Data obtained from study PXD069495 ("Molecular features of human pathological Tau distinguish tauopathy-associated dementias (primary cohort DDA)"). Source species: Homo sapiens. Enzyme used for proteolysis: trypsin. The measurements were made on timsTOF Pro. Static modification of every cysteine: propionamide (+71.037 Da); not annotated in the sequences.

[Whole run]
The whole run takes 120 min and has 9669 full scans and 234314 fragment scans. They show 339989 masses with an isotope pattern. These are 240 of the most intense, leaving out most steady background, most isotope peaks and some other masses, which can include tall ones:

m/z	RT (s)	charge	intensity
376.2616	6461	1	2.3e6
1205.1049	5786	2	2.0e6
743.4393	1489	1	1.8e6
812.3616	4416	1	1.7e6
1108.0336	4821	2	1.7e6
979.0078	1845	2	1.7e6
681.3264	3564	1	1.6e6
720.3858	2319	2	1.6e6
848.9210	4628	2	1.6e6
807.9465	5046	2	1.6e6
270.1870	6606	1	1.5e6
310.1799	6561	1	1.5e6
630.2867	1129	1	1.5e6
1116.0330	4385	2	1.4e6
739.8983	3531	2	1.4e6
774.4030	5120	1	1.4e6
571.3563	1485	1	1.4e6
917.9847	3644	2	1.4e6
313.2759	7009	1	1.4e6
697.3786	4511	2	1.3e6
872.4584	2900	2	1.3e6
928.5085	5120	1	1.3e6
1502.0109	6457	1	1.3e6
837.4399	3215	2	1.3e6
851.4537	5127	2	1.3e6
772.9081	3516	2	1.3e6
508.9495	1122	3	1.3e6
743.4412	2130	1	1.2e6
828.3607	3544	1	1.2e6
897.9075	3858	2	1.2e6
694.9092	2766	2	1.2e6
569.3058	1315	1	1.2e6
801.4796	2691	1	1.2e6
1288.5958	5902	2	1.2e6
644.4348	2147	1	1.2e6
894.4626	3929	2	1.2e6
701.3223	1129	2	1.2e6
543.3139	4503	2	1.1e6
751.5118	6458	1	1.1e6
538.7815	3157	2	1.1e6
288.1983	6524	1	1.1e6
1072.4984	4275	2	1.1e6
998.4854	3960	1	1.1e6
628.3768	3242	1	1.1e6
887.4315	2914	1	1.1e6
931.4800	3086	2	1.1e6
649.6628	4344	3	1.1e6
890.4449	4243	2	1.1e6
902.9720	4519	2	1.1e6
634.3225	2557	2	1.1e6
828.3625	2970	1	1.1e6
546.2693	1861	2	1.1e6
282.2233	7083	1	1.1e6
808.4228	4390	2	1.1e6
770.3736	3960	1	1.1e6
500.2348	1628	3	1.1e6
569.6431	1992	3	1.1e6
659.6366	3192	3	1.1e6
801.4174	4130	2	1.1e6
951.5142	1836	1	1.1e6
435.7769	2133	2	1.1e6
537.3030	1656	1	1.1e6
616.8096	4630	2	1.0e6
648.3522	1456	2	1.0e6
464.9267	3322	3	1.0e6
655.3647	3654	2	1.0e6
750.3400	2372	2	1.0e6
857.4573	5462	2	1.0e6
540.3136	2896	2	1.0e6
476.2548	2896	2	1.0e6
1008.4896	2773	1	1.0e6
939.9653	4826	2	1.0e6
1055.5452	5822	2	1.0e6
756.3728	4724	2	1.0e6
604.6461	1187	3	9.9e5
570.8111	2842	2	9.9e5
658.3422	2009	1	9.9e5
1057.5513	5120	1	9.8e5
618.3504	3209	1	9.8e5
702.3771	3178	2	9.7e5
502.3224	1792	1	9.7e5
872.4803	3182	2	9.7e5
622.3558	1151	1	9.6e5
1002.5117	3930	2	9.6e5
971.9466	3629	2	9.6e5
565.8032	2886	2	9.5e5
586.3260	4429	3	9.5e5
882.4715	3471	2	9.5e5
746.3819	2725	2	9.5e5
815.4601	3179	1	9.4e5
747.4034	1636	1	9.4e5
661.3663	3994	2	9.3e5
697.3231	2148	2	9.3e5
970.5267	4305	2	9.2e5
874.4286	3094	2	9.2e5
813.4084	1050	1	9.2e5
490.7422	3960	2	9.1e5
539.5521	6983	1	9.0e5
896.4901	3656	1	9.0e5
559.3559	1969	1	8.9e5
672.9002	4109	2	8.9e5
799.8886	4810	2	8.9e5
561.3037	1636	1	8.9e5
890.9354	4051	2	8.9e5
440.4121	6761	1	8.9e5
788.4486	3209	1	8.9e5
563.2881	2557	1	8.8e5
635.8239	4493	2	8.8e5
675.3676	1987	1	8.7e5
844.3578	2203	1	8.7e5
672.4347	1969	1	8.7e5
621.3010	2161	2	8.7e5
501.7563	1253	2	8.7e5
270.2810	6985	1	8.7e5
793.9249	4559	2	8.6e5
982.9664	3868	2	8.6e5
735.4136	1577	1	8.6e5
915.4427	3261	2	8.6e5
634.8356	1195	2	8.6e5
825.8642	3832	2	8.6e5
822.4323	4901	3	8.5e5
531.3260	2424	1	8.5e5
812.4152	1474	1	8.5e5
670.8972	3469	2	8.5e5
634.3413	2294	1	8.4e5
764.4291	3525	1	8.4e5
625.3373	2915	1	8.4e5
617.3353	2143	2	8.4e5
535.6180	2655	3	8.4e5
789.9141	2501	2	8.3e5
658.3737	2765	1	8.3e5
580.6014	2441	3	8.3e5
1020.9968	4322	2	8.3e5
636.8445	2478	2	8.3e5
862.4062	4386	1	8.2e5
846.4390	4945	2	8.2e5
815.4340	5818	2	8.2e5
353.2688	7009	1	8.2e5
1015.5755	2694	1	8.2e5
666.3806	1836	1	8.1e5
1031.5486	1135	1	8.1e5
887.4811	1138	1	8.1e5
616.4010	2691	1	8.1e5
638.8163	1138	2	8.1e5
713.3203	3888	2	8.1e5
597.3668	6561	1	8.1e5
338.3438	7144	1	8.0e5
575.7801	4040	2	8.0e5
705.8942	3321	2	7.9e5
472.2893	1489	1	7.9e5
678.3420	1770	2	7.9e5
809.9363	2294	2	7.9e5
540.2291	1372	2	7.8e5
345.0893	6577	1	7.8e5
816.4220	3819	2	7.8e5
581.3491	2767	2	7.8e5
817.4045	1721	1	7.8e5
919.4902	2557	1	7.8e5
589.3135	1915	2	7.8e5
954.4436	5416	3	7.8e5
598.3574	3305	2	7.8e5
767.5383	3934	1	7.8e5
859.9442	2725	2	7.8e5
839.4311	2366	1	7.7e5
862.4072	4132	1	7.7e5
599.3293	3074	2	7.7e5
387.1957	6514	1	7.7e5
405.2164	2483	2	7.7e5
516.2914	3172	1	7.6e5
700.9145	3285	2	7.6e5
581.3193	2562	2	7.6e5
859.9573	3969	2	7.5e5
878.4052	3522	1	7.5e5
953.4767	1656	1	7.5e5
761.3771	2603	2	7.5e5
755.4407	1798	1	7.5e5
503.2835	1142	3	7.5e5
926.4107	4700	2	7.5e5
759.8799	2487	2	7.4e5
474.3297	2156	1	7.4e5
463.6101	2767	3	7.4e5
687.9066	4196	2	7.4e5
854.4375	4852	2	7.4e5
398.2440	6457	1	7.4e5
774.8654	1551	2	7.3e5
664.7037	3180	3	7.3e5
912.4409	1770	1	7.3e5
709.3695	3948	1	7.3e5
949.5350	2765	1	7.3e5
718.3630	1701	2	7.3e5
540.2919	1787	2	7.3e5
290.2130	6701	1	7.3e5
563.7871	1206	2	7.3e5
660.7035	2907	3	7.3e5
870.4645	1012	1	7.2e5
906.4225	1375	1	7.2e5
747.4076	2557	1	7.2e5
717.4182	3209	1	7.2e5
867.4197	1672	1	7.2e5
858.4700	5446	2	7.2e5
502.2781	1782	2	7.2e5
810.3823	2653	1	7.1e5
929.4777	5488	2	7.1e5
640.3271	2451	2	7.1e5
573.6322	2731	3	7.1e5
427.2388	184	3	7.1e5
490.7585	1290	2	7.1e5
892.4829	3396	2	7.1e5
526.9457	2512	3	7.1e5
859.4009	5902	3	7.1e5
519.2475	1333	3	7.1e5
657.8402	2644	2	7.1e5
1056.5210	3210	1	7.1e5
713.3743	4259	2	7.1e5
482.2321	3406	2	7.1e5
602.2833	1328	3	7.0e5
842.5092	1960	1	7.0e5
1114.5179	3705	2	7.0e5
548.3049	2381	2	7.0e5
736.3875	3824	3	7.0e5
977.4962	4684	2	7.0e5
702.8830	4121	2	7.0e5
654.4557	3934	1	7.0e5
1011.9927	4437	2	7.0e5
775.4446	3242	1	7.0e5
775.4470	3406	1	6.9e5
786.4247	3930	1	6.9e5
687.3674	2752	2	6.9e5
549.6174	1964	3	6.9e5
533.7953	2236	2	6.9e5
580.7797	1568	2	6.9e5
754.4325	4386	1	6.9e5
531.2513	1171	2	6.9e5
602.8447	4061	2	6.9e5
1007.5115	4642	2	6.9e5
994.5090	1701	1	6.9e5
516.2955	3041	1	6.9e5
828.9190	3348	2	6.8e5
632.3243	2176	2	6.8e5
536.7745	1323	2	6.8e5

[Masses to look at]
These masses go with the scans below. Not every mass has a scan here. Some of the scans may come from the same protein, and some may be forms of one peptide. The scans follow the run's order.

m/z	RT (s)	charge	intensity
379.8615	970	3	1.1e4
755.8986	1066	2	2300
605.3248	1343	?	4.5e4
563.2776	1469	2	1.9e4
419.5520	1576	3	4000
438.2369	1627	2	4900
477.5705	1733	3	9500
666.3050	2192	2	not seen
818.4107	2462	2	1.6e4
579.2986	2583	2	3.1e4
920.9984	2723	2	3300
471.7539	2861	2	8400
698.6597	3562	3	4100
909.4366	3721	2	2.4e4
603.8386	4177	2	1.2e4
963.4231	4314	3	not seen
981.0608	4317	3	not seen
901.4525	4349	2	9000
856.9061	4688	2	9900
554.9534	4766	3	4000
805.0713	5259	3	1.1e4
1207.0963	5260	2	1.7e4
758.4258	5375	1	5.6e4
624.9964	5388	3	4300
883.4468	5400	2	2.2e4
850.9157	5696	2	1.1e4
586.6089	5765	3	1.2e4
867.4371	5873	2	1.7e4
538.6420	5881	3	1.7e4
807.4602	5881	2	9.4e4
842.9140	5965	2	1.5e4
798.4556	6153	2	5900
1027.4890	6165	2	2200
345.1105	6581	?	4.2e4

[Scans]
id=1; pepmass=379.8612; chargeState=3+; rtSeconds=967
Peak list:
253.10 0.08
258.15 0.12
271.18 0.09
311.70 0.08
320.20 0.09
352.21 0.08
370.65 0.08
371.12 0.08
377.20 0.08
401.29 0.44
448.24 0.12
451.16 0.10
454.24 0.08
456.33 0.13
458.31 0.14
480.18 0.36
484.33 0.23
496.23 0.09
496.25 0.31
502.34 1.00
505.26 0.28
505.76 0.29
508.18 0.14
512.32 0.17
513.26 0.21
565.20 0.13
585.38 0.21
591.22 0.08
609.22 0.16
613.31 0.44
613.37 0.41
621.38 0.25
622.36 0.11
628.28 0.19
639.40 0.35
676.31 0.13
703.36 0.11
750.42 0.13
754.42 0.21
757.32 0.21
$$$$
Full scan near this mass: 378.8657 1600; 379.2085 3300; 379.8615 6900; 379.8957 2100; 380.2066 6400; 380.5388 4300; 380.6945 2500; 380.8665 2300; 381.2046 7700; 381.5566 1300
Annotated peaks: y3 (401.29); y4 (502.34); y5 (639.40); y5 2+ (320.20); y6 (754.42); y9 2+ (505.26); y2-NH3 (271.18); y4-H2O (484.33); y5-NH3 (622.36); y9-H2O 2+ (496.25); int DH (253.10); int GT[-18.0106]DD (371.12); int T[-18.0106]DDH (451.16); y9 2+ M+1 (505.76)
Ranked matches:
  GAGT[-18.0106]DDHTLIR, probability 0.50
  GAGTD[-18.0106]DHTLIR, probability 0.35
  something unlisted, probability 0.15

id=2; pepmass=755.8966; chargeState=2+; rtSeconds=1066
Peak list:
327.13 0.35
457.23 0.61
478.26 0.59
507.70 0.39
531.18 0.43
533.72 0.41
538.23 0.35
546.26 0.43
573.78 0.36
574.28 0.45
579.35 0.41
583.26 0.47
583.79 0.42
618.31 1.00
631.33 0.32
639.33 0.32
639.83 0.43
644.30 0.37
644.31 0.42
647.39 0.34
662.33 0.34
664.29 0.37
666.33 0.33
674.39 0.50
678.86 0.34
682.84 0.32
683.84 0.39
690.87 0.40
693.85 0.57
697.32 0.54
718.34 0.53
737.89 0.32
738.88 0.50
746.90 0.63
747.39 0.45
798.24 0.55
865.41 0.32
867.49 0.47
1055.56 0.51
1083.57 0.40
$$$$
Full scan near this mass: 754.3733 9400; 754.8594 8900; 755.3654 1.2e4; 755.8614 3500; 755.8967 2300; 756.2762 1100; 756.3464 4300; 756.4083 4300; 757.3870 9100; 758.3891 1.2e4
Annotated peaks: y8 (867.49); y10 (1055.56); b6 (644.30); b12 2+ (639.33); b13 2+ (682.84); b11-H2O 2+ (573.78); precursor-H2O 2+ (746.90); precursor-NH3 2+ (747.39); b11-H2O 2+ M+1 (574.28)
Ranked matches:
  RPSN[+0.9840]STPPPTQLSK, probability 0.45
  something unlisted, probability 0.55

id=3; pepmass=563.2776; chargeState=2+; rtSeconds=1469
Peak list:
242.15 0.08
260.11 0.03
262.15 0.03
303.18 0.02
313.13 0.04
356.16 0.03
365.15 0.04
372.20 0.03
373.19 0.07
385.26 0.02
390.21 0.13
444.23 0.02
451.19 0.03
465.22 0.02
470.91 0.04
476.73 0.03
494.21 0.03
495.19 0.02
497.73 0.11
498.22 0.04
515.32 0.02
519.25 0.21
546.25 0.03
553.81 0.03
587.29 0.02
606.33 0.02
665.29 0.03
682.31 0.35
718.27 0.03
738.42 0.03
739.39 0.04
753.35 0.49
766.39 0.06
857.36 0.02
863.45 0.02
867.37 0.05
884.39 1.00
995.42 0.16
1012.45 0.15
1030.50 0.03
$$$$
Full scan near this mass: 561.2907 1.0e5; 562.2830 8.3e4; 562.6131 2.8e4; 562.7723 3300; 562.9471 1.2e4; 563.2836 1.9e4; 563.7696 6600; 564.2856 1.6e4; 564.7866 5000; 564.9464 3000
Annotated peaks: y2 (303.18); y3 (390.21); y4 (519.25); y5 (682.31); y6 (753.35); y7 (884.39); y8 (1012.45); b2 (242.15); b3 (373.19); b4 (444.23); y3-H2O (372.20); y5-NH3 (665.29); y7-NH3 (867.37); y8-NH3 (995.42); y8-H2O 2+ (497.73); y8-NH3 2+ (498.22); b3-NH3 (356.16); int QM (260.11); int QMAY (494.21)
Ranked matches:
  IQMAYESQR, probability 0.99

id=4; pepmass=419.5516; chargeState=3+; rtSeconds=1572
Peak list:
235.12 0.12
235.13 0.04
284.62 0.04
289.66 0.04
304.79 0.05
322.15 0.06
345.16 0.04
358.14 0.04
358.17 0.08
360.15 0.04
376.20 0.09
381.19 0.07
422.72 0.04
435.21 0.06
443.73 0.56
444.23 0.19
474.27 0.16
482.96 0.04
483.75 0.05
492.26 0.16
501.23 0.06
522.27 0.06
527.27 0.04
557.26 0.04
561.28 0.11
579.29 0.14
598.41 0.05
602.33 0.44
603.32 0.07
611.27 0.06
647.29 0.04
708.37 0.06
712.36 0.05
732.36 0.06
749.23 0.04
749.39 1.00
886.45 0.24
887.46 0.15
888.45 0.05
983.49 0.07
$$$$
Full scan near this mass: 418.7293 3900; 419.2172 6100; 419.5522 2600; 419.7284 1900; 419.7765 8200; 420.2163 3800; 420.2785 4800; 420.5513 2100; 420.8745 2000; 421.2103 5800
Annotated peaks: y4 (474.27); y5 (602.33); y6 (749.39); y7 (886.45); y7 2+ (443.73); y8 (983.49); y8 2+ (492.26); y10 2+ (579.29); y3-NH3 (358.17); y6-NH3 (732.36); y7-NH3 2+ (435.21); y8-NH3 2+ (483.75); int PH (235.12)
Ranked matches:
  VSSPHFQVAER, probability 0.99

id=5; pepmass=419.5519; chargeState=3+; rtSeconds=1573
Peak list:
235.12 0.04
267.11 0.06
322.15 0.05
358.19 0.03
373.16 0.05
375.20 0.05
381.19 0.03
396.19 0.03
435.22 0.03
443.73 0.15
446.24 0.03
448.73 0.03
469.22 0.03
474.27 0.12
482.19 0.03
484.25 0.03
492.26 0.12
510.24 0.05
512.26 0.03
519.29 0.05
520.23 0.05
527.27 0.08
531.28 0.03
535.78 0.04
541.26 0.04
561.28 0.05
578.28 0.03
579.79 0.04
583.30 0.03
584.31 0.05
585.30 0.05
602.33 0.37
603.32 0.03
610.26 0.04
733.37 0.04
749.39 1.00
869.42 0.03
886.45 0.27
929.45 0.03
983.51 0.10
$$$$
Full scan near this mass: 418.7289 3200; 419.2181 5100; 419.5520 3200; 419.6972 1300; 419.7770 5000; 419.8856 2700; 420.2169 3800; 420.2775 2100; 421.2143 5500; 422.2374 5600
The same precursor as scan 4 and at about the same time. The peaks in common include that scan's y4, y5, y6, y7, y7 2+, y8 and y8 2+.
Annotated peaks: y3 (375.20); y4 (474.27); y5 (602.33); y6 (749.39); y7 (886.45); y7 2+ (443.73); y8 (983.51); y8 2+ (492.26); y9 2+ (535.78); y5-H2O (584.31); y5-NH3 (585.30); y7-NH3 (869.42); y7-NH3 2+ (435.22); y9-NH3 2+ (527.27); int PH (235.12); int SPH (322.15); int FQVA (446.24); int SPHF (469.22); int HFQV (512.26)
Ranked matches:
  VSSPHFQVAER, probability 0.99

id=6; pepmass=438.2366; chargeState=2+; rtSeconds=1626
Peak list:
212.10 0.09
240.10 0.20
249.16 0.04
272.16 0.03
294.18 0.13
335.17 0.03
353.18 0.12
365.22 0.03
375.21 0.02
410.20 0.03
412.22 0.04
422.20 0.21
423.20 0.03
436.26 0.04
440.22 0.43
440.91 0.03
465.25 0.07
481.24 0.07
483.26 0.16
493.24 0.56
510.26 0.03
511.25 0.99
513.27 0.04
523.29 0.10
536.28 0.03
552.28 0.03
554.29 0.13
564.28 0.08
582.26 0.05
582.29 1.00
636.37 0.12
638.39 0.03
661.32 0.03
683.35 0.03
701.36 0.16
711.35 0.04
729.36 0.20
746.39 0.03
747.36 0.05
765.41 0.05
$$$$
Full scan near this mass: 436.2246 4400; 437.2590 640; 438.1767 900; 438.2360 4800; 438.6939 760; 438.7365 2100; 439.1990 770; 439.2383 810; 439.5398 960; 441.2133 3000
Annotated peaks: y2 (294.18); y3 (365.22); y4 (436.26); y5 (523.29); y6 (636.37); b2 (240.10); b3 (353.18); b4 (440.22); b5 (511.25); b6 (582.29); b7 (729.36); b3-H2O (335.17); b4-H2O (422.20); b5-H2O (493.24); b6-H2O (564.28); b7-H2O (711.35); a2 (212.10); a4 (412.22); a5 (483.26); a6 (554.29); a7 (701.36); int ISA (272.16)
Ranked matches:
  QE[-18.0106]ISAAFK, probability 0.65
  something unlisted, probability 0.35

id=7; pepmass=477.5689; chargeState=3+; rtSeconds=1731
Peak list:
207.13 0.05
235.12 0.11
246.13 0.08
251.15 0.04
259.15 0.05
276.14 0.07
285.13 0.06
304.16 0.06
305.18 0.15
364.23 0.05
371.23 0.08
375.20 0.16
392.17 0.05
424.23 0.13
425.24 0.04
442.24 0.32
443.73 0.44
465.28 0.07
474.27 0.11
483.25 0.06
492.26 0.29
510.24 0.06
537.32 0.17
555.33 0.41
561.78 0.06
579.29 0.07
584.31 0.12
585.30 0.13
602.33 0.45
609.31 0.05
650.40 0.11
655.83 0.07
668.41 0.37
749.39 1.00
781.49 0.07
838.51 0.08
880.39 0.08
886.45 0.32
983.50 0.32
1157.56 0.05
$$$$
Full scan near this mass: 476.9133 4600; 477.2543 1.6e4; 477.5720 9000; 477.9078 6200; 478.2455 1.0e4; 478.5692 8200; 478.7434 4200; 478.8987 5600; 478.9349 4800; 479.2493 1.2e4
Compared with scan 5, this peptide measures about 174.05 Da heavier. Recurring here: scan 5's y3, y4, y5, y6, y7, y7 2+, y8 and y8 2+.
Annotated peaks: y2 (304.16); y3 (375.20); y4 (474.27); y5 (602.33); y6 (749.39); y7 (886.45); y7 2+ (443.73); y8 (983.50); y8 2+ (492.26); y10 (1157.56); y10 2+ (579.29); y5-H2O (584.31); y5-NH3 (585.30); y8-H2O 2+ (483.25); a2 (246.13); int PH (235.12); int FQ (276.14); int HF (285.13); int PHFQ (510.24); int PHFQV (609.31)
Ranked matches:
  CVSSPHFQVAER, probability 0.99

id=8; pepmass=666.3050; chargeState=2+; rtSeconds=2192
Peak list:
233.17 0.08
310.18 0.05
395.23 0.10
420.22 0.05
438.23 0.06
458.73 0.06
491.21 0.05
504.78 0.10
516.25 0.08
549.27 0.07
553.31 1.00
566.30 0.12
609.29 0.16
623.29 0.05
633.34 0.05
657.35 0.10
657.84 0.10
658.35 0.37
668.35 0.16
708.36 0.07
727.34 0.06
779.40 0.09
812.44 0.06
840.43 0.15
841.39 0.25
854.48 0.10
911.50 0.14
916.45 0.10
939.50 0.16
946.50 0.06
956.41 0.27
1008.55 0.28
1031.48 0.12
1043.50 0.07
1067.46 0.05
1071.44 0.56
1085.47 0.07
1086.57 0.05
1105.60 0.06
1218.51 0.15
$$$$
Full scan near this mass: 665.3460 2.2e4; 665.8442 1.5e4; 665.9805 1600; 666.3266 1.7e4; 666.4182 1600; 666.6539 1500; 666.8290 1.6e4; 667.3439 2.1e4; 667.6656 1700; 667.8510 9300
Annotated peaks: y2 (310.18); y3 (438.23); y4 (566.30); y6 (841.39); y7 (956.41); y8 (1071.44); y9 (1218.51); b4 (491.21); y3-H2O (420.22); y4-NH3 (549.27); a2 (233.17)
Ranked matches:
  LFDDCTQQYK, probability 0.99
Probably co-isolated: LWDHATMTEVK, 2+, precursor 665.83. Ions: b5 (623.29); y6 (708.36); y7 (779.40); y8 (916.45); y9 (1031.48); b9 (1085.47)

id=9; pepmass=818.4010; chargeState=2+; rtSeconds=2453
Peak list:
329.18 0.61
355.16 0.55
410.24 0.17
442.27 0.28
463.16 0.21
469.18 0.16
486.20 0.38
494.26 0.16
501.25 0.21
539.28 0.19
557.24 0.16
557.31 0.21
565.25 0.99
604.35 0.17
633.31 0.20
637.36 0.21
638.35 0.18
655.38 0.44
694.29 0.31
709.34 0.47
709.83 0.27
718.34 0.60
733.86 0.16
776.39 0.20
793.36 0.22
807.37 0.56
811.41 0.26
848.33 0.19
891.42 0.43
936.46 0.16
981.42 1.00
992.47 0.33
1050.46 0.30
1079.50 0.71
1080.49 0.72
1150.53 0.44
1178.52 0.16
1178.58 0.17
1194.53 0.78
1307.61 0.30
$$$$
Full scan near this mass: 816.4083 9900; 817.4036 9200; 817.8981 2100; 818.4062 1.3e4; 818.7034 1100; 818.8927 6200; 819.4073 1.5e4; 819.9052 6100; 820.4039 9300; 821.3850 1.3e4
Annotated peaks: y5 (633.31); y7 (807.37); y8 (981.42); y9 (1080.49); y10 (1194.53); y11 (1307.61); y12 2+ (718.34); b3 (329.18); b4 (442.27); b6 (655.38); y12-H2O 2+ (709.34); y12-NH3 2+ (709.83); b5-NH3 (539.28); b6-H2O (637.36); b6-NH3 (638.35); b7-H2O (811.41); int LNVC (501.25)
Ranked matches:
  TVQLNVCSSEEVEK, probability 0.99

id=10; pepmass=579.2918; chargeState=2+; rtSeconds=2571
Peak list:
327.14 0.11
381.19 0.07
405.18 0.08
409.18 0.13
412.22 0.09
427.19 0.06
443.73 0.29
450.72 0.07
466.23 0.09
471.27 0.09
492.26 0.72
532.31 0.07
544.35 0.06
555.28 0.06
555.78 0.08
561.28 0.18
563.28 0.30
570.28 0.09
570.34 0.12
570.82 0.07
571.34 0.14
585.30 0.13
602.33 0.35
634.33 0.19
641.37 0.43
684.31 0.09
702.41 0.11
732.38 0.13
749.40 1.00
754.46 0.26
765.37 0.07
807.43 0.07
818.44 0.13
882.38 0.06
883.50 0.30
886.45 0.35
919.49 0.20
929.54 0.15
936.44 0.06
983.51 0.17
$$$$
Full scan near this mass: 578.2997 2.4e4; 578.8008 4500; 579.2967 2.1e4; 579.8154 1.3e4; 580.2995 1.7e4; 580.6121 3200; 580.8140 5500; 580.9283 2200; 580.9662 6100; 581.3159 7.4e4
Against scan 4, the neutral mass is about 99.06 Da lighter. The peaks in common include scan 4's y5, y6, y7, y7 2+, y8 and y8 2+.
Annotated peaks: y5 (602.33); y6 (749.40); y7 (886.45); y7 2+ (443.73); y8 (983.51); y8 2+ (492.26); b4 (409.18); b6 (684.31); y5-NH3 (585.30); b7-H2O (765.37); a4 (381.19); precursor-H2O 2+ (570.28)
Ranked matches:
  SSPHFQVAER, probability 0.99

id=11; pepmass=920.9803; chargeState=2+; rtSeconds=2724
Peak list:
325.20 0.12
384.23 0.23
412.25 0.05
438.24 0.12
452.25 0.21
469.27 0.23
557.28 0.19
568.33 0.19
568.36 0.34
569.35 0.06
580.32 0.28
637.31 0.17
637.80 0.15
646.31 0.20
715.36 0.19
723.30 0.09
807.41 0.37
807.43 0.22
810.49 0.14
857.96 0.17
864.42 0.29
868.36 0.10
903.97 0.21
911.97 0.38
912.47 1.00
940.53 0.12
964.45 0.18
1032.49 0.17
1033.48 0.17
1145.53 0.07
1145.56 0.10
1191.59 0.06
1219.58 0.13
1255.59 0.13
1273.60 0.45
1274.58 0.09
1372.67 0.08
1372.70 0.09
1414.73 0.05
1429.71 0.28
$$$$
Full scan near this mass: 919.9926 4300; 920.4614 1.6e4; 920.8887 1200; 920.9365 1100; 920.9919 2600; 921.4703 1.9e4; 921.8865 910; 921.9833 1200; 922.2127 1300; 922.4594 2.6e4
Annotated peaks: y3 (438.24); y8 (1032.49); y9 (1145.56); y11 (1273.60); y11 2+ (637.31); y12 (1372.67); y13 (1429.71); y13 2+ (715.36); y15 2+ (807.41); b4 (412.25); b5 (469.27); b6 (568.36); y11-H2O (1255.59); b5-NH3 (452.25); precursor-H2O 2+ (911.97); precursor-NH3 2+ (912.47)
Ranked matches:
  QVIAGVGALEQEHAQYK, probability 0.90

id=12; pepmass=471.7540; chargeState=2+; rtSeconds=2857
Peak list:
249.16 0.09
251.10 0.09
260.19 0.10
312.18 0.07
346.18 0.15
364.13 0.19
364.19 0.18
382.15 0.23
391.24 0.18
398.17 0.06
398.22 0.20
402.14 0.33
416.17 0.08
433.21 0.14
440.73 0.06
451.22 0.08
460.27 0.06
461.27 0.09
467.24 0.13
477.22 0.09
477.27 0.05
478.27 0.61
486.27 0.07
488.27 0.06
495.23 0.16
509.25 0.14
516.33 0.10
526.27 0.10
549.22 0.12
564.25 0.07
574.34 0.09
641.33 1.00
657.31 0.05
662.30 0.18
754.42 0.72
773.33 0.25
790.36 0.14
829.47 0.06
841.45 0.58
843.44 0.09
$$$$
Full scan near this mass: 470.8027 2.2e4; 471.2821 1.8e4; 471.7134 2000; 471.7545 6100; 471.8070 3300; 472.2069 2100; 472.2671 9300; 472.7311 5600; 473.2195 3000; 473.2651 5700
Annotated peaks: y2 (260.19); y3 (391.24); y4 (478.27); y5 (641.33); y6 (754.42); y7 (841.45); int YS (251.10); int SLY-H2O (346.18); int SLY (364.19); int LYSM (495.23)
Ranked matches:
  TSLYSMIK, probability 0.99

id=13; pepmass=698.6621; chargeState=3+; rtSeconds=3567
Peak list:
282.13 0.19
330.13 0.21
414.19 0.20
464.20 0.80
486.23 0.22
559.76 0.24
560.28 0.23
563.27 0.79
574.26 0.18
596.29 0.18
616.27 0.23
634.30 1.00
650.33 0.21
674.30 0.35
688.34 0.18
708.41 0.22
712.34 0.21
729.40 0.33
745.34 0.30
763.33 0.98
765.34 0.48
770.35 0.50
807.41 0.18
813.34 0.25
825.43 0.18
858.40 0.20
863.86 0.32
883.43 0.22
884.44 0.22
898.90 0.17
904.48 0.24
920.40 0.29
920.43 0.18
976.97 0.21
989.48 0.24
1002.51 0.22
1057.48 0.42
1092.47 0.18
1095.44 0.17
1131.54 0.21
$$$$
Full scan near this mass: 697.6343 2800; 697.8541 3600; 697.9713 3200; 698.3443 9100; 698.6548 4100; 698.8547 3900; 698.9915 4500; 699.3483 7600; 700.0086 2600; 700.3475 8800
Annotated peaks: y3 (464.20); y4 (563.27); y4 2+ (282.13); y5 (634.30); y6 (763.33); y9 (1092.47); b7 (708.41); b9 (1002.51); b10 (1131.54); y6-H2O (745.34); int EEA (330.13)
Ranked matches:
  AAILTTHYMEEAEAVCDR, probability 0.90
Probably co-isolated: HFIEQGINVCLCQSYAK, 3+, precursor 699.01. Ions: b6 (712.34); y6 (770.35); b7 (825.43); y7 (883.43); y8 (1057.48)

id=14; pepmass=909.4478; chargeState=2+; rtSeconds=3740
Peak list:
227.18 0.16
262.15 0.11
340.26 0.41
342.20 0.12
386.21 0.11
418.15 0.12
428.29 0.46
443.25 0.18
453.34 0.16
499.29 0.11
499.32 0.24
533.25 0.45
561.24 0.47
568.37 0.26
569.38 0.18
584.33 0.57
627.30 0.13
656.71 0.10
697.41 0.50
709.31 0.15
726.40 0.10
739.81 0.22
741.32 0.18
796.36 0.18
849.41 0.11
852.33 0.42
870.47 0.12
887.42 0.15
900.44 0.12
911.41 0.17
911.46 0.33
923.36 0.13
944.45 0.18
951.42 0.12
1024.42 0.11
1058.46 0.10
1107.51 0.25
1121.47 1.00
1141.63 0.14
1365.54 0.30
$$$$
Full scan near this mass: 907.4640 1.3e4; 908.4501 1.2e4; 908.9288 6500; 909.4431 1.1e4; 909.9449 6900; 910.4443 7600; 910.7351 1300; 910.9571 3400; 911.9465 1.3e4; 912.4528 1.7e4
Annotated peaks: y2 (262.15); y4 (533.25); y7 (852.33); y9 (1024.42); y10 (1121.47); y10 2+ (561.24); y12 (1365.54); y13 2+ (739.81); y14 2+ (796.36); b2 (227.18); b3 (340.26); b4 (453.34); b5 (568.37); b6 (697.41); precursor-H2O 2+ (900.44); int LLD (342.20)
Ranked matches:
  ILLLDEPTAGM[+15.9949]DPCSR, probability 0.99

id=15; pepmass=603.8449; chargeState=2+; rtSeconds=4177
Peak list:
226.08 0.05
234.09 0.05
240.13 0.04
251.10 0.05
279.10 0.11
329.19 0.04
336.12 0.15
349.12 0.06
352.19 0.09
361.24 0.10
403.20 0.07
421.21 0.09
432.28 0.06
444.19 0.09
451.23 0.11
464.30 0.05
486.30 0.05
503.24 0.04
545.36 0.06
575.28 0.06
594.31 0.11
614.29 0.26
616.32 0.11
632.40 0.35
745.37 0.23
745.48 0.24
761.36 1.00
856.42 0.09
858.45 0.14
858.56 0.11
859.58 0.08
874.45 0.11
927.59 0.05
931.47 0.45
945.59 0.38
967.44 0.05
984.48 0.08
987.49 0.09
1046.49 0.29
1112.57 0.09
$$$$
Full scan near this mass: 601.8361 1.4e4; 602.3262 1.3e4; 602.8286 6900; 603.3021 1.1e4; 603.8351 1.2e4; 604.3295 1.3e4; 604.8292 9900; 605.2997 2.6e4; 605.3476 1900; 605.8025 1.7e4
Annotated peaks: y3 (361.24); y4 (432.28); y5 (545.36); y6 (632.40); y7 (745.48); y8 (858.56); y9 (945.59); b3 (349.12); b5 (575.28); y9-H2O (927.59); y9-H2O 2+ (464.30); b4-H2O (444.19); a2 (234.09)
Ranked matches:
  SCSLLSLATIK, probability 0.99

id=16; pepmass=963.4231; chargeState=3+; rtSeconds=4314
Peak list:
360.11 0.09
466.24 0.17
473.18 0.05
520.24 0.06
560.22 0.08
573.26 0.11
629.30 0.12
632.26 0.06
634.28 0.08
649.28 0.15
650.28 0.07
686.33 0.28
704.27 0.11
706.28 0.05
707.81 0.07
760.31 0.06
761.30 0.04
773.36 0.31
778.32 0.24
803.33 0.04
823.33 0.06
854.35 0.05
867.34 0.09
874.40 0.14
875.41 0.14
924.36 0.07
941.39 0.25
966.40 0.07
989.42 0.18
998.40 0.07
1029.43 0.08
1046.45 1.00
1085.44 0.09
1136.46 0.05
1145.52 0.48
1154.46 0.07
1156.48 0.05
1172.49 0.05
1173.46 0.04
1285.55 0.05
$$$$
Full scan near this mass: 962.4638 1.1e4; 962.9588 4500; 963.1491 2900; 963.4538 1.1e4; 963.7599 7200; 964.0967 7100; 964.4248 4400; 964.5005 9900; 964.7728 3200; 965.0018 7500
Annotated peaks: y3 (466.24); y4 (629.30); y5 (686.33); y6 (773.36); y7 (874.40); y8 (989.42); y9 (1046.45); y10 (1145.52); y10 2+ (573.26); b4 (520.24); b5 (649.28); b6 (778.32); b7 (941.39); b8 (998.40); b9 (1085.44); b10 (1172.49); b11 (1285.55); y9-NH3 (1029.43); b5-NH3 (632.26); b6-H2O (760.31); b6-NH3 (761.30); b7-NH3 (924.36); b10-H2O (1154.46); int EDD (360.11); int LEDD (473.18); y7 M+1 (875.41)
Ranked matches:
  QVYEEEYGSSLEDDVVGDTSGYYQR, probability 0.99

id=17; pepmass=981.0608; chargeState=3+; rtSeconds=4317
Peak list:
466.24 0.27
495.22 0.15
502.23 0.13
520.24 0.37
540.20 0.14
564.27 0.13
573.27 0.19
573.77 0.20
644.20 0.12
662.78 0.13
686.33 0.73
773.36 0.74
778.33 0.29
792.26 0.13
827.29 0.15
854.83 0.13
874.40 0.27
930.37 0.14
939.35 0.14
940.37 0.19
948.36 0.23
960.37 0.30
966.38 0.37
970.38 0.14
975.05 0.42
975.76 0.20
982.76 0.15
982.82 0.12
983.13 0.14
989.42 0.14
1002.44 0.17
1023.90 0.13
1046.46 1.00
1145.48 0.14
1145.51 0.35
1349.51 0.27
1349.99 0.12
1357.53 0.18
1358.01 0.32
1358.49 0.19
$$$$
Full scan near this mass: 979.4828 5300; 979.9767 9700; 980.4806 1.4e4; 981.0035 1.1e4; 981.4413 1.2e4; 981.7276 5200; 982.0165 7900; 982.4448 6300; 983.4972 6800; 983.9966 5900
Annotated peaks: y3 (466.24); y5 (686.33); y6 (773.36); y7 (874.40); y8 2+ (495.22); y9 (1046.46); y10 (1145.51); y10 2+ (573.27); y23 2+ (1357.53); b4 (520.24); b6 (778.33); b4-H2O (502.23); precursor-H2O 3+ (975.05)
Ranked matches:
  QVYEEEYGSSLEDDVVGDTSGYYQR plus an iron(III) ion in place of three protons (+52.911 Da), site not determined, probability 0.40
  something unlisted, probability 0.60

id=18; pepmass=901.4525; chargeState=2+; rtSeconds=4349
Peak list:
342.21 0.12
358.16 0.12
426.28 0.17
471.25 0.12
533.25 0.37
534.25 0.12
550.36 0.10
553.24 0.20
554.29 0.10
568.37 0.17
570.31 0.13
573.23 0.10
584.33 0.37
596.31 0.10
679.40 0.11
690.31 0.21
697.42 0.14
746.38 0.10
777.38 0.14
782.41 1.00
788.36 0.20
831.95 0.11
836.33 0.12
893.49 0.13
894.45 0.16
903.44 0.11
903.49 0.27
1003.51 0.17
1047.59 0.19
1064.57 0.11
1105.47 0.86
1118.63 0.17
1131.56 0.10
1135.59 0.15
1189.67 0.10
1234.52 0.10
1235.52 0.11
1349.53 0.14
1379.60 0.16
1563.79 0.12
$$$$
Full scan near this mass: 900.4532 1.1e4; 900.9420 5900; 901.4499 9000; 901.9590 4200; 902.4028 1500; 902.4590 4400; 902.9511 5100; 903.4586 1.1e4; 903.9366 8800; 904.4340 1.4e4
Relative to scan 14, the neutral mass is about 15.99 Da lighter. Shared peaks include that scan's b5, b6 and y4. Moved by the same mass, divided by the ion's charge: that scan's y7 to 836.33, y10 to 1105.47, y10 2+ to 553.24, y12 to 1349.53, y14 2+ to 788.36.
Annotated peaks: y4 (533.25); y7 (836.33); y10 (1105.47); y10 2+ (553.24); y11 (1234.52); y12 (1349.53); y14 2+ (788.36); b5 (568.37); b6 (697.42); b5-H2O (550.36); b6-H2O (679.40); int LLD (342.21); int LDE (358.16); int LLDE (471.25); int PTAGMD (573.23); y11 M+1 (1235.52)
Ranked matches:
  ILLLDEPTAGMDPCSR, probability 0.90

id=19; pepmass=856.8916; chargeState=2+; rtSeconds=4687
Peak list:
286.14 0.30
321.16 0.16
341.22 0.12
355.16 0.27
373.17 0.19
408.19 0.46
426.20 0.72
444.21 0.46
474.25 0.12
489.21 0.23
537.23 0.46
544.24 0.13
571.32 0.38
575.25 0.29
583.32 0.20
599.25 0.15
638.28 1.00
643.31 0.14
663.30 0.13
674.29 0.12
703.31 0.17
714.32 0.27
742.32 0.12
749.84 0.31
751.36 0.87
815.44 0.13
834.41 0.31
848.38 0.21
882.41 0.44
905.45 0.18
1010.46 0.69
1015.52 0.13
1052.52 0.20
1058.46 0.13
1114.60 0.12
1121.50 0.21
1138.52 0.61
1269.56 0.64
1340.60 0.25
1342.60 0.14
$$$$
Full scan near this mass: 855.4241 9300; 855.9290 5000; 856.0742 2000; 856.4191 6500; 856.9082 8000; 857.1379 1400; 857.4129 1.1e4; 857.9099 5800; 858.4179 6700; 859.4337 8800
Annotated peaks: y2 (321.16); y3 (408.19); y4 (537.23); y5 (638.28); y6 (751.36); y7 (882.41); y8 (1010.46); y9 (1138.52); y10 (1269.56); y11 (1340.60); y12 2+ (714.32); y13 2+ (749.84); b3 (286.14); b4 (373.17); b5 (444.21); b6 (575.25); b7 (703.31); y9-NH3 (1121.50); b4-H2O (355.16); b5-H2O (426.20); b10-NH3 (1058.46); precursor-NH3 2+ (848.38)
Ranked matches:
  DVASAMQQMLTESCK, probability 0.99

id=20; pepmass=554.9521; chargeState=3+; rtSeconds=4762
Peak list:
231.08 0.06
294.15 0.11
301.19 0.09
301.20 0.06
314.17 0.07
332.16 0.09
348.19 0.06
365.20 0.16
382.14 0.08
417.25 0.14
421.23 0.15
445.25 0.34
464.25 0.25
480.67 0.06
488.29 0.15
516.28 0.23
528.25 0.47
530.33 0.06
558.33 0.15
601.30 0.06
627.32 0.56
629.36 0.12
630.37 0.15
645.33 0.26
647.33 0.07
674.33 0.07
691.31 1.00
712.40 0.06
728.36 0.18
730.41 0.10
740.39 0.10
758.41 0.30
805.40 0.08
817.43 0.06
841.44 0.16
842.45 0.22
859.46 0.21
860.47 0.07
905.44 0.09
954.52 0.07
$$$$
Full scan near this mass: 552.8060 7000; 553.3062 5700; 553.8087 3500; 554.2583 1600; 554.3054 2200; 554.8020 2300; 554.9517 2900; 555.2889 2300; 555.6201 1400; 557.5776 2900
Annotated peaks: y2 (294.15); y4 (528.25); y5 (691.31); y7 (905.44); b4 (445.25); b5 (558.33); b6 (629.36); b7 (758.41); b8 (859.46); y3-CH4SO (301.19); y4-CH4SO (464.25); y5-CH4SO (627.32); y10-NH3 2+ (601.30); b7-H2O (740.39); b8-H2O (841.44); b9-H2O (954.52); a5 (530.33); a7 (730.41); int PAY (332.16); int AYL (348.19); int YAM[+15.9949] (382.14); int PAYLA (516.28); int PAYLAE (645.33)
Ranked matches:
  IPAYLAETLYYAM[+15.9949]K, probability 0.98

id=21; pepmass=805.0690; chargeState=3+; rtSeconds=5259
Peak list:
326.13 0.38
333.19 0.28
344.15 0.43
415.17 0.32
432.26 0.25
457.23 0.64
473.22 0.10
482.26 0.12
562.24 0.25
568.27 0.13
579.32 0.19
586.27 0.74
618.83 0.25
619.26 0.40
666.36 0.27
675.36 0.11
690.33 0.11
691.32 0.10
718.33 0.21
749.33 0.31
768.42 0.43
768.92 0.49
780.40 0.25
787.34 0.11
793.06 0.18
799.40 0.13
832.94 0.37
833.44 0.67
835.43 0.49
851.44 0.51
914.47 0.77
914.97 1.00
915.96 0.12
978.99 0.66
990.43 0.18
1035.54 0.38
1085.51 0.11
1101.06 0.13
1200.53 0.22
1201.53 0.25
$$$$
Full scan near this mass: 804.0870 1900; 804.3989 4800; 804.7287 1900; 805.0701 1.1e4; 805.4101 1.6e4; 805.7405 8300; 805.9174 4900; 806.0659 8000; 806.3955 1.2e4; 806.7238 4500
Annotated peaks: y7 (835.43); y8 2+ (482.26); y10 2+ (618.83); y11 2+ (675.36); y13 2+ (768.42); y14 2+ (832.94); y15 2+ (914.47); y16 2+ (978.99); y17 2+ (1035.54); b3 (344.15); b4 (457.23); b5 (586.27); b6 (749.33); y11-H2O 2+ (666.36); b3-H2O (326.13); b5-H2O (568.27); precursor-NH3 3+ (799.40); int TELE (473.22); y13 2+ M+1 (768.92); y14 2+ M+1 (833.44); y15 2+ M+1 (914.97)
Ranked matches:
  [+42.0106]-ATELEYESVLCVKPDVSVYR, probability 0.90

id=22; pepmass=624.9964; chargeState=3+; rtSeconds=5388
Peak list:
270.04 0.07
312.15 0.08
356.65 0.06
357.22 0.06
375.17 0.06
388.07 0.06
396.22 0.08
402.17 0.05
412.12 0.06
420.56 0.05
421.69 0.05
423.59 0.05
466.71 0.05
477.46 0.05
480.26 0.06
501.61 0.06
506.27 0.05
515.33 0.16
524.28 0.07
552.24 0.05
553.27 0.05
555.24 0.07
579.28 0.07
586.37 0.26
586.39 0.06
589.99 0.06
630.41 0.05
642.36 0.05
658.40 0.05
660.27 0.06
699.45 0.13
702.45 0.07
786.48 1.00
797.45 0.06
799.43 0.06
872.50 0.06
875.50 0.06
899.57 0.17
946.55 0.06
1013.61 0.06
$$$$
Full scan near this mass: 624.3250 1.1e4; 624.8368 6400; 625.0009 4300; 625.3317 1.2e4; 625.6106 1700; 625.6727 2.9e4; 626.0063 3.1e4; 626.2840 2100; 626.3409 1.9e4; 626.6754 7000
Annotated peaks: y4 (515.33); y5 (586.37); y6 (699.45); y7 (786.48); y8 (899.57); y9 (1013.61); y13 3+ (506.27); b5 (660.27); int CVT (375.17)
Ranked matches:
  NELECVTNISLANIIR, probability 0.90

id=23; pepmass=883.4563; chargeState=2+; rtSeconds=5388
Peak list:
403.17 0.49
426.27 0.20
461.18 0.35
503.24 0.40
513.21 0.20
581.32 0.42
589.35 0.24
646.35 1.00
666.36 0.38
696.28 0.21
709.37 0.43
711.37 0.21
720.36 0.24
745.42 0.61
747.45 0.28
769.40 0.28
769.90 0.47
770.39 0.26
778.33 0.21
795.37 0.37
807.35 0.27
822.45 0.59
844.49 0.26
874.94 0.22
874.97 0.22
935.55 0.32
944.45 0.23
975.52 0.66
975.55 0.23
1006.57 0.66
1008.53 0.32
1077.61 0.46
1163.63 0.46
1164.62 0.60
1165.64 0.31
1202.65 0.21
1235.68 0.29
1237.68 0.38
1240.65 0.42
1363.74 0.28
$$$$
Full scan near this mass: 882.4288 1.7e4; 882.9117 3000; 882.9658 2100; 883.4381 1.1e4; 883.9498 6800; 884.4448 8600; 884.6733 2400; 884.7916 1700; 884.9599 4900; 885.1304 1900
Annotated peaks: y4 (581.32); y5 (709.37); y6 (822.45); y7 (935.55); y8 (1006.57); y9 (1077.61); y11 (1235.68); y13 (1363.74); y14 2+ (769.40); b3 (403.17); b10 (944.45); b5-H2O (513.21); precursor-NH3 2+ (874.94); int AILQ (426.27); y14 2+ M+1 (769.90)
Ranked matches:
  EVCGAGTAAILQFLCK, probability 0.99

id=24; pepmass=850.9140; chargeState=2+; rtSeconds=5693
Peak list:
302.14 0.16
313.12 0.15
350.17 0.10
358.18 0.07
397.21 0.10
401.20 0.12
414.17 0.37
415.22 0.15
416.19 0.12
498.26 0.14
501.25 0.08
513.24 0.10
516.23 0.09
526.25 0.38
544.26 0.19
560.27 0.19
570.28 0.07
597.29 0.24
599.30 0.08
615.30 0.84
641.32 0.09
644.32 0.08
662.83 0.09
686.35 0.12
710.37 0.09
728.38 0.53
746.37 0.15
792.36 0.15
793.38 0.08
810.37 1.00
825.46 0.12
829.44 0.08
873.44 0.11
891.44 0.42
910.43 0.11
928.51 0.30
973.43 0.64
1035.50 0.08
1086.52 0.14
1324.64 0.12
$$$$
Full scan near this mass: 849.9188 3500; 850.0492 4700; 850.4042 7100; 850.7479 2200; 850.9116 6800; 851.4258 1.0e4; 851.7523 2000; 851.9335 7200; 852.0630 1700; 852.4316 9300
Annotated peaks: y2 (313.12); y3 (414.17); y4 (513.24); y7 (810.37); y8 (973.43); y9 (1086.52); b4 (415.22); b5 (544.26); b6 (615.30); b7 (728.38); b8 (891.44); y3-CH4SO (350.17); y7-CH4SO (746.37); y7-H2O (792.36); b4-H2O (397.21); b5-H2O (526.25); b6-H2O (597.29); b7-H2O (710.37); b8-H2O (873.44); int TEA (302.14); int VTEA (401.20); int PEAVT (498.26)
Ranked matches:
  DVVTEAIYPEAVTM[+15.9949]F, probability 0.99

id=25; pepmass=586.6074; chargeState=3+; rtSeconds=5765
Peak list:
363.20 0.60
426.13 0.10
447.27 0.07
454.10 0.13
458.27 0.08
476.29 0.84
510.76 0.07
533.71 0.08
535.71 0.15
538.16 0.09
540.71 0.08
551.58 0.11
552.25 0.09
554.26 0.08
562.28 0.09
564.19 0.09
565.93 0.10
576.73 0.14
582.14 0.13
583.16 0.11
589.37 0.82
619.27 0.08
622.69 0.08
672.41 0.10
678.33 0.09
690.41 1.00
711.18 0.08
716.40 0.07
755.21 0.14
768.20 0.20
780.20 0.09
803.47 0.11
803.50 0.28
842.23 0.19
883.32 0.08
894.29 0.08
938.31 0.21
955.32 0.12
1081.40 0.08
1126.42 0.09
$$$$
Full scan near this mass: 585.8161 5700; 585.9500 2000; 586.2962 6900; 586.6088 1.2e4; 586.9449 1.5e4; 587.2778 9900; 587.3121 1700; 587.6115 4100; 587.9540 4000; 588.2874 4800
Annotated peaks: y3 (363.20); y4 (476.29); y5 (589.37); y6 (690.41); y7 (803.50); b7 (755.21); b8 (842.23); b9 (955.32); y4-H2O (458.27); y6-H2O (672.41)
Ranked matches:
  GLGTDEESILTLLTSR plus an iron(III) ion in place of three protons (+52.911 Da), site not determined, probability 0.40
  something unlisted, probability 0.60

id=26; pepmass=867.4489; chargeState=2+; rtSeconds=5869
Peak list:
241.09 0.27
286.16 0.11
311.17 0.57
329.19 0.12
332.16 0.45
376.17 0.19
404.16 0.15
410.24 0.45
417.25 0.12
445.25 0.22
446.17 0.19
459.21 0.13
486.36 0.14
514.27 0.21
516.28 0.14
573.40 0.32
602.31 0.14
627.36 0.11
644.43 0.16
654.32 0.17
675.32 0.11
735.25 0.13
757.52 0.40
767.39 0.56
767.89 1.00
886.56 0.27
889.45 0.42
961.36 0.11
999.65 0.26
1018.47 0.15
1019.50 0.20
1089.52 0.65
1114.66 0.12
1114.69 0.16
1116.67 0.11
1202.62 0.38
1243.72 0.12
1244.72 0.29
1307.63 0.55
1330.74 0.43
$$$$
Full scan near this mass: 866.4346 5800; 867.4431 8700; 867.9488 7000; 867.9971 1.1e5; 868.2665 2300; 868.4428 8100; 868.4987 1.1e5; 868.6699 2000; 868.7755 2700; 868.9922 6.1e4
Annotated peaks: y5 (675.32); y7 (889.45); y9 (1089.52); y10 (1202.62); y13 2+ (767.39); y3-NH3 (332.16); b5-H2O (514.27); int IPAY (445.25); int PAYLA (516.28); y13 2+ M+1 (767.89)
Ranked matches:
  SIPAYLAETLYYAMK, probability 0.90

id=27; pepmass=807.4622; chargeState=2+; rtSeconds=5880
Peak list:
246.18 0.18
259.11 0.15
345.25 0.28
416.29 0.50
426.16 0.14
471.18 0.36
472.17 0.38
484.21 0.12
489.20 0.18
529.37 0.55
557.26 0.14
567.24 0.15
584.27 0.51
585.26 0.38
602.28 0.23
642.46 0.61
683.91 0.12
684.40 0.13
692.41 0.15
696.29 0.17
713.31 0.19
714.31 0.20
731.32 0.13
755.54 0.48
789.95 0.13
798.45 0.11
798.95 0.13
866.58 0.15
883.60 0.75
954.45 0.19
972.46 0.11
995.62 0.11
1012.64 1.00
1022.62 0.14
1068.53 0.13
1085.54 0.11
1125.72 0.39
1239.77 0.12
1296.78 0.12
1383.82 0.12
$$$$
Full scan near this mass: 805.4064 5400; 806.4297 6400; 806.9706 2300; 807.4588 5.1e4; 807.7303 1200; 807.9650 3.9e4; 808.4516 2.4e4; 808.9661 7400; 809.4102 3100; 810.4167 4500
Annotated peaks: y2 (246.18); y3 (345.25); y4 (416.29); y5 (529.37); y6 (642.46); y7 (755.54); y8 (883.60); y9 (1012.64); y10 (1125.72); y11 (1239.77); y12 (1296.78); y13 (1383.82); y13 2+ (692.41); b5 (489.20); b6 (602.28); b7 (731.32); b9 (972.46); b10 (1085.54); y8-NH3 (866.58); y9-NH3 (995.62); y13-NH3 2+ (683.91); b5-H2O (471.18); b5-NH3 (472.17); b6-H2O (584.27); b6-NH3 (585.26); b7-H2O (713.31); b7-NH3 (714.31); b9-H2O (954.45); b10-NH3 (1068.53); precursor-H2O 2+ (798.45); precursor-NH3 2+ (798.95); int SGN (259.11); y13-NH3 2+ M+1 (684.40)
Ranked matches:
  ETSGNLEQLLLAVVK, probability 0.99

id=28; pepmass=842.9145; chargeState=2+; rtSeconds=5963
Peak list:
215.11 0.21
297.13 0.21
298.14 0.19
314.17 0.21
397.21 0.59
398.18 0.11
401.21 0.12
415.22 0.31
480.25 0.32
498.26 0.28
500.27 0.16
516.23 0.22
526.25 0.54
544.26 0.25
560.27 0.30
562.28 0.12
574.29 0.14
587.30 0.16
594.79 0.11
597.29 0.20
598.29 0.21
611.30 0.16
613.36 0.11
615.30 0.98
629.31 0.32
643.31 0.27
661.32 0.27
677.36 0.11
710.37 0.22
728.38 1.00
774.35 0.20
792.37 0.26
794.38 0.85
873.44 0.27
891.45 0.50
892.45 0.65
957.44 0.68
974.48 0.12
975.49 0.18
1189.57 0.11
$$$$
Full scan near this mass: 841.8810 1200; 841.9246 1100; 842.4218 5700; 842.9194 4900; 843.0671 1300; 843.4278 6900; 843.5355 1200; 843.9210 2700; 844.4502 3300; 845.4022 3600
Compared with scan 24, the neutral mass is about 16.00 Da lighter. Recurring here: scan 24's b4, b5, b6, b7 and b8. Moved by the same mass: that scan's y2 to 297.13, y3 to 398.18, y7 to 794.38, y8 to 957.44.
Annotated peaks: y2 (297.13); y3 (398.18); y7 (794.38); y8 (957.44); b2 (215.11); b3 (314.17); b4 (415.22); b5 (544.26); b6 (615.30); b7 (728.38); b8 (891.45); b4-H2O (397.21); b5-H2O (526.25); b6-H2O (597.29); b7-H2O (710.37); b8-H2O (873.44); a6 (587.30); int PEA (298.14); int VTEA (401.21); int PEAVT (498.26)
Ranked matches:
  DVVTEAIYPEAVTMF, probability 0.99

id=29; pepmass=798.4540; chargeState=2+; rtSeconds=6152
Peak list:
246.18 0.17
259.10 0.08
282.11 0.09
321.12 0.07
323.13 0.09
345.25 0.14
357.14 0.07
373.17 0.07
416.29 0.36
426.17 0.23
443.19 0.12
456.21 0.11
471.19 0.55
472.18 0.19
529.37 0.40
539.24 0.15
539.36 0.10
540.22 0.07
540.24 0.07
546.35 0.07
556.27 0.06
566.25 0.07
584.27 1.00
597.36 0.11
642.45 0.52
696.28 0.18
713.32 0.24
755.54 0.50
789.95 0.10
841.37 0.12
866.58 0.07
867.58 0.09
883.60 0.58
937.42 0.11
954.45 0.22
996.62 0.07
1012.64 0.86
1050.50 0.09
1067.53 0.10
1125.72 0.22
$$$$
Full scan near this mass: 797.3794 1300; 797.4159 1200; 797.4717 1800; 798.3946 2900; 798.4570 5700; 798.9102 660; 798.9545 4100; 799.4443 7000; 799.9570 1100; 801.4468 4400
Against scan 27, the neutral mass is about 18.02 Da lighter. Shared peaks include that scan's y3, y4, y5, y6, y7, y8, y9 and y10. Moved by the same mass: scan 27's b5 to 471.19, b6 to 584.27, b7 to 713.32, b9 to 954.45, b10 to 1067.53.
Annotated peaks: y2 (246.18); y3 (345.25); y4 (416.29); y5 (529.37); y6 (642.45); y7 (755.54); y8 (883.60); y9 (1012.64); y10 (1125.72); b4 (357.14); b5 (471.19); b6 (584.27); b7 (713.32); b8 (841.37); b9 (954.45); b10 (1067.53); y8-NH3 (866.58); b6-H2O (566.25); b7-NH3 (696.28); b9-NH3 (937.42); b10-NH3 (1050.50); a6 (556.27); precursor-NH3 2+ (789.95); int SGN (259.10)
Ranked matches:
  [-18.0106]-ETSGNLEQLLLAVVK, probability 0.75
  something unlisted, probability 0.25

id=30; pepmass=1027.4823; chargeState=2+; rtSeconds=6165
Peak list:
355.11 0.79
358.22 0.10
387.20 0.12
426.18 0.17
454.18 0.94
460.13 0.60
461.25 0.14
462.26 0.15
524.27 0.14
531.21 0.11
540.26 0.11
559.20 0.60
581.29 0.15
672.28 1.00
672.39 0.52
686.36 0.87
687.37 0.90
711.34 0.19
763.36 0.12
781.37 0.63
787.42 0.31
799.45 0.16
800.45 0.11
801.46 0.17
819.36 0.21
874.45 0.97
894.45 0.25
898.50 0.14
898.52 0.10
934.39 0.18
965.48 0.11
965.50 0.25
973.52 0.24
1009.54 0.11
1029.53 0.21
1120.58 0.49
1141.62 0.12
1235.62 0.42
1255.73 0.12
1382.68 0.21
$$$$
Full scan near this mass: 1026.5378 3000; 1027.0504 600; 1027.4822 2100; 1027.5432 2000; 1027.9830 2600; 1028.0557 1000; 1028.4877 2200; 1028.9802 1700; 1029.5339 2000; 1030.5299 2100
Annotated peaks: y4 (462.26); y6 (672.39); y7 (787.42); y8 (874.45); y9 (973.52); y10 (1120.58); y11 (1235.62); y12 (1382.68); b3 (460.13); b4 (559.20); b5 (672.28); b6 (819.36); b7 (934.39); int CVL (387.20)
Ranked matches:
  [-17.0265]-QCCVLFDFVSDPLSDLK, probability 0.99

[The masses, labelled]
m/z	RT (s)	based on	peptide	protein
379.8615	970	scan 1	GAGT[-18.0106]DDHTLIR (site uncertain)	ANXA5
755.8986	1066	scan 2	RPSN[+0.9840]STPPPTQLSK (only a guess)	PPP2R5D, if the peptide is right
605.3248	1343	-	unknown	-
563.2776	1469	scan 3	IQMAYESQR	LRSAM1
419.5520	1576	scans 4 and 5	VSSPHFQVAER	PPP2R5D (or a close relative)
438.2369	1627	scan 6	QE[-18.0106]ISAAFK (uncertain)	ANXA5, if the peptide is right
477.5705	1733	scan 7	CVSSPHFQVAER	PPP2R5D (or a close relative)
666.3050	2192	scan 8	LFDDCTQQYK	PPP2R5D
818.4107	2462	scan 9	TVQLNVCSSEEVEK	BDH1
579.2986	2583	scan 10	SSPHFQVAER	PPP2R5D (or a close relative)
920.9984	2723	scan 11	QVIAGVGALEQEHAQYK	RASA3
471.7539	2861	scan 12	TSLYSMIK	ANXA5
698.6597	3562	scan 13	AAILTTHYMEEAEAVCDR	ABCA5
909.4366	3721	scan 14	ILLLDEPTAGM[+15.9949]DPCSR	ABCA5
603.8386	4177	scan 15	SCSLLSLATIK	LRSAM1
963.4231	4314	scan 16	QVYEEEYGSSLEDDVVGDTSGYYQR	ANXA5
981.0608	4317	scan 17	QVYEEEYGSSLEDDVVGDTSGYYQR + an iron(III) ion in place of three protons (+52.911 Da) (site open) (only a guess)	ANXA5, if the peptide is right
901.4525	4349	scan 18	ILLLDEPTAGMDPCSR	ABCA5
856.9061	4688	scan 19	DVASAMQQMLTESCK	LRSAM1
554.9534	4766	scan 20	IPAYLAETLYYAM[+15.9949]K	ANXA5
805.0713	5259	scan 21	[+42.0106]-ATELEYESVLCVKPDVSVYR	NECAP1
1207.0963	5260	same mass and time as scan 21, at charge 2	[+42.0106]-ATELEYESVLCVKPDVSVYR	NECAP1
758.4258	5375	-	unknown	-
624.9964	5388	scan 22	NELECVTNISLANIIR	WASF1
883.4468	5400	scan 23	EVCGAGTAAILQFLCK	LRSAM1
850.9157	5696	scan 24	DVVTEAIYPEAVTM[+15.9949]F	PPP2R5D
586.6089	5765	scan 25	GLGTDEESILTLLTSR with an iron(III) ion in place of three protons (+52.911 Da); the site is not settled (only a guess)	ANXA5, if the peptide is right
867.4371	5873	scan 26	SIPAYLAETLYYAMK	ANXA5
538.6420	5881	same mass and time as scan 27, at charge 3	ETSGNLEQLLLAVVK	ANXA5
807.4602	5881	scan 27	ETSGNLEQLLLAVVK	ANXA5
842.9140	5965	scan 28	DVVTEAIYPEAVTMF	PPP2R5D
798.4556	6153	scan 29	[-18.0106]-ETSGNLEQLLLAVVK (uncertain)	ANXA5, if the peptide is right
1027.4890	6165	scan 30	[-17.0265]-QCCVLFDFVSDPLSDLK	PPP2R5D (or a close relative)
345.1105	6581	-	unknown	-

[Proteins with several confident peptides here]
- Scans 1, 12, 16, 20, 26 and 27: 6 peptides of Annexin A5 (ANXA5, P08758). These scans cover residues 127-151, 228-242, 246-271 and 294-301 of its 320 residues. Scans 6, 17, 25 and 29 may belong here too.
- Scans 3, 15, 19 and 23: 4 peptides of E3 ubiquitin-protein ligase LRSAM1 (LRSAM1, Q6UWE0). These scans cover residues 74-84, 191-206, 384-398 and 402-410 of its 723 residues.
- Scans 4, 5, 7, 8, 10, 24, 28 and 30: 6 peptides of Serine/threonine-protein phosphatase 2A 56 kDa regulatory subunit delta isoform (PPP2R5D, Q14738). These scans cover residues 124-140, 161-175, 410-421 and 480-489 of its 602 residues. 4 of the peptides could also come from a close relative. Scan 2 may belong here too.
- Scans 13, 14 and 18: 2 peptides of Cholesterol transporter ABCA5 (ABCA5, Q8WWZ7). These scans cover residues 635-650 and 1485-1502 of its 1642 residues.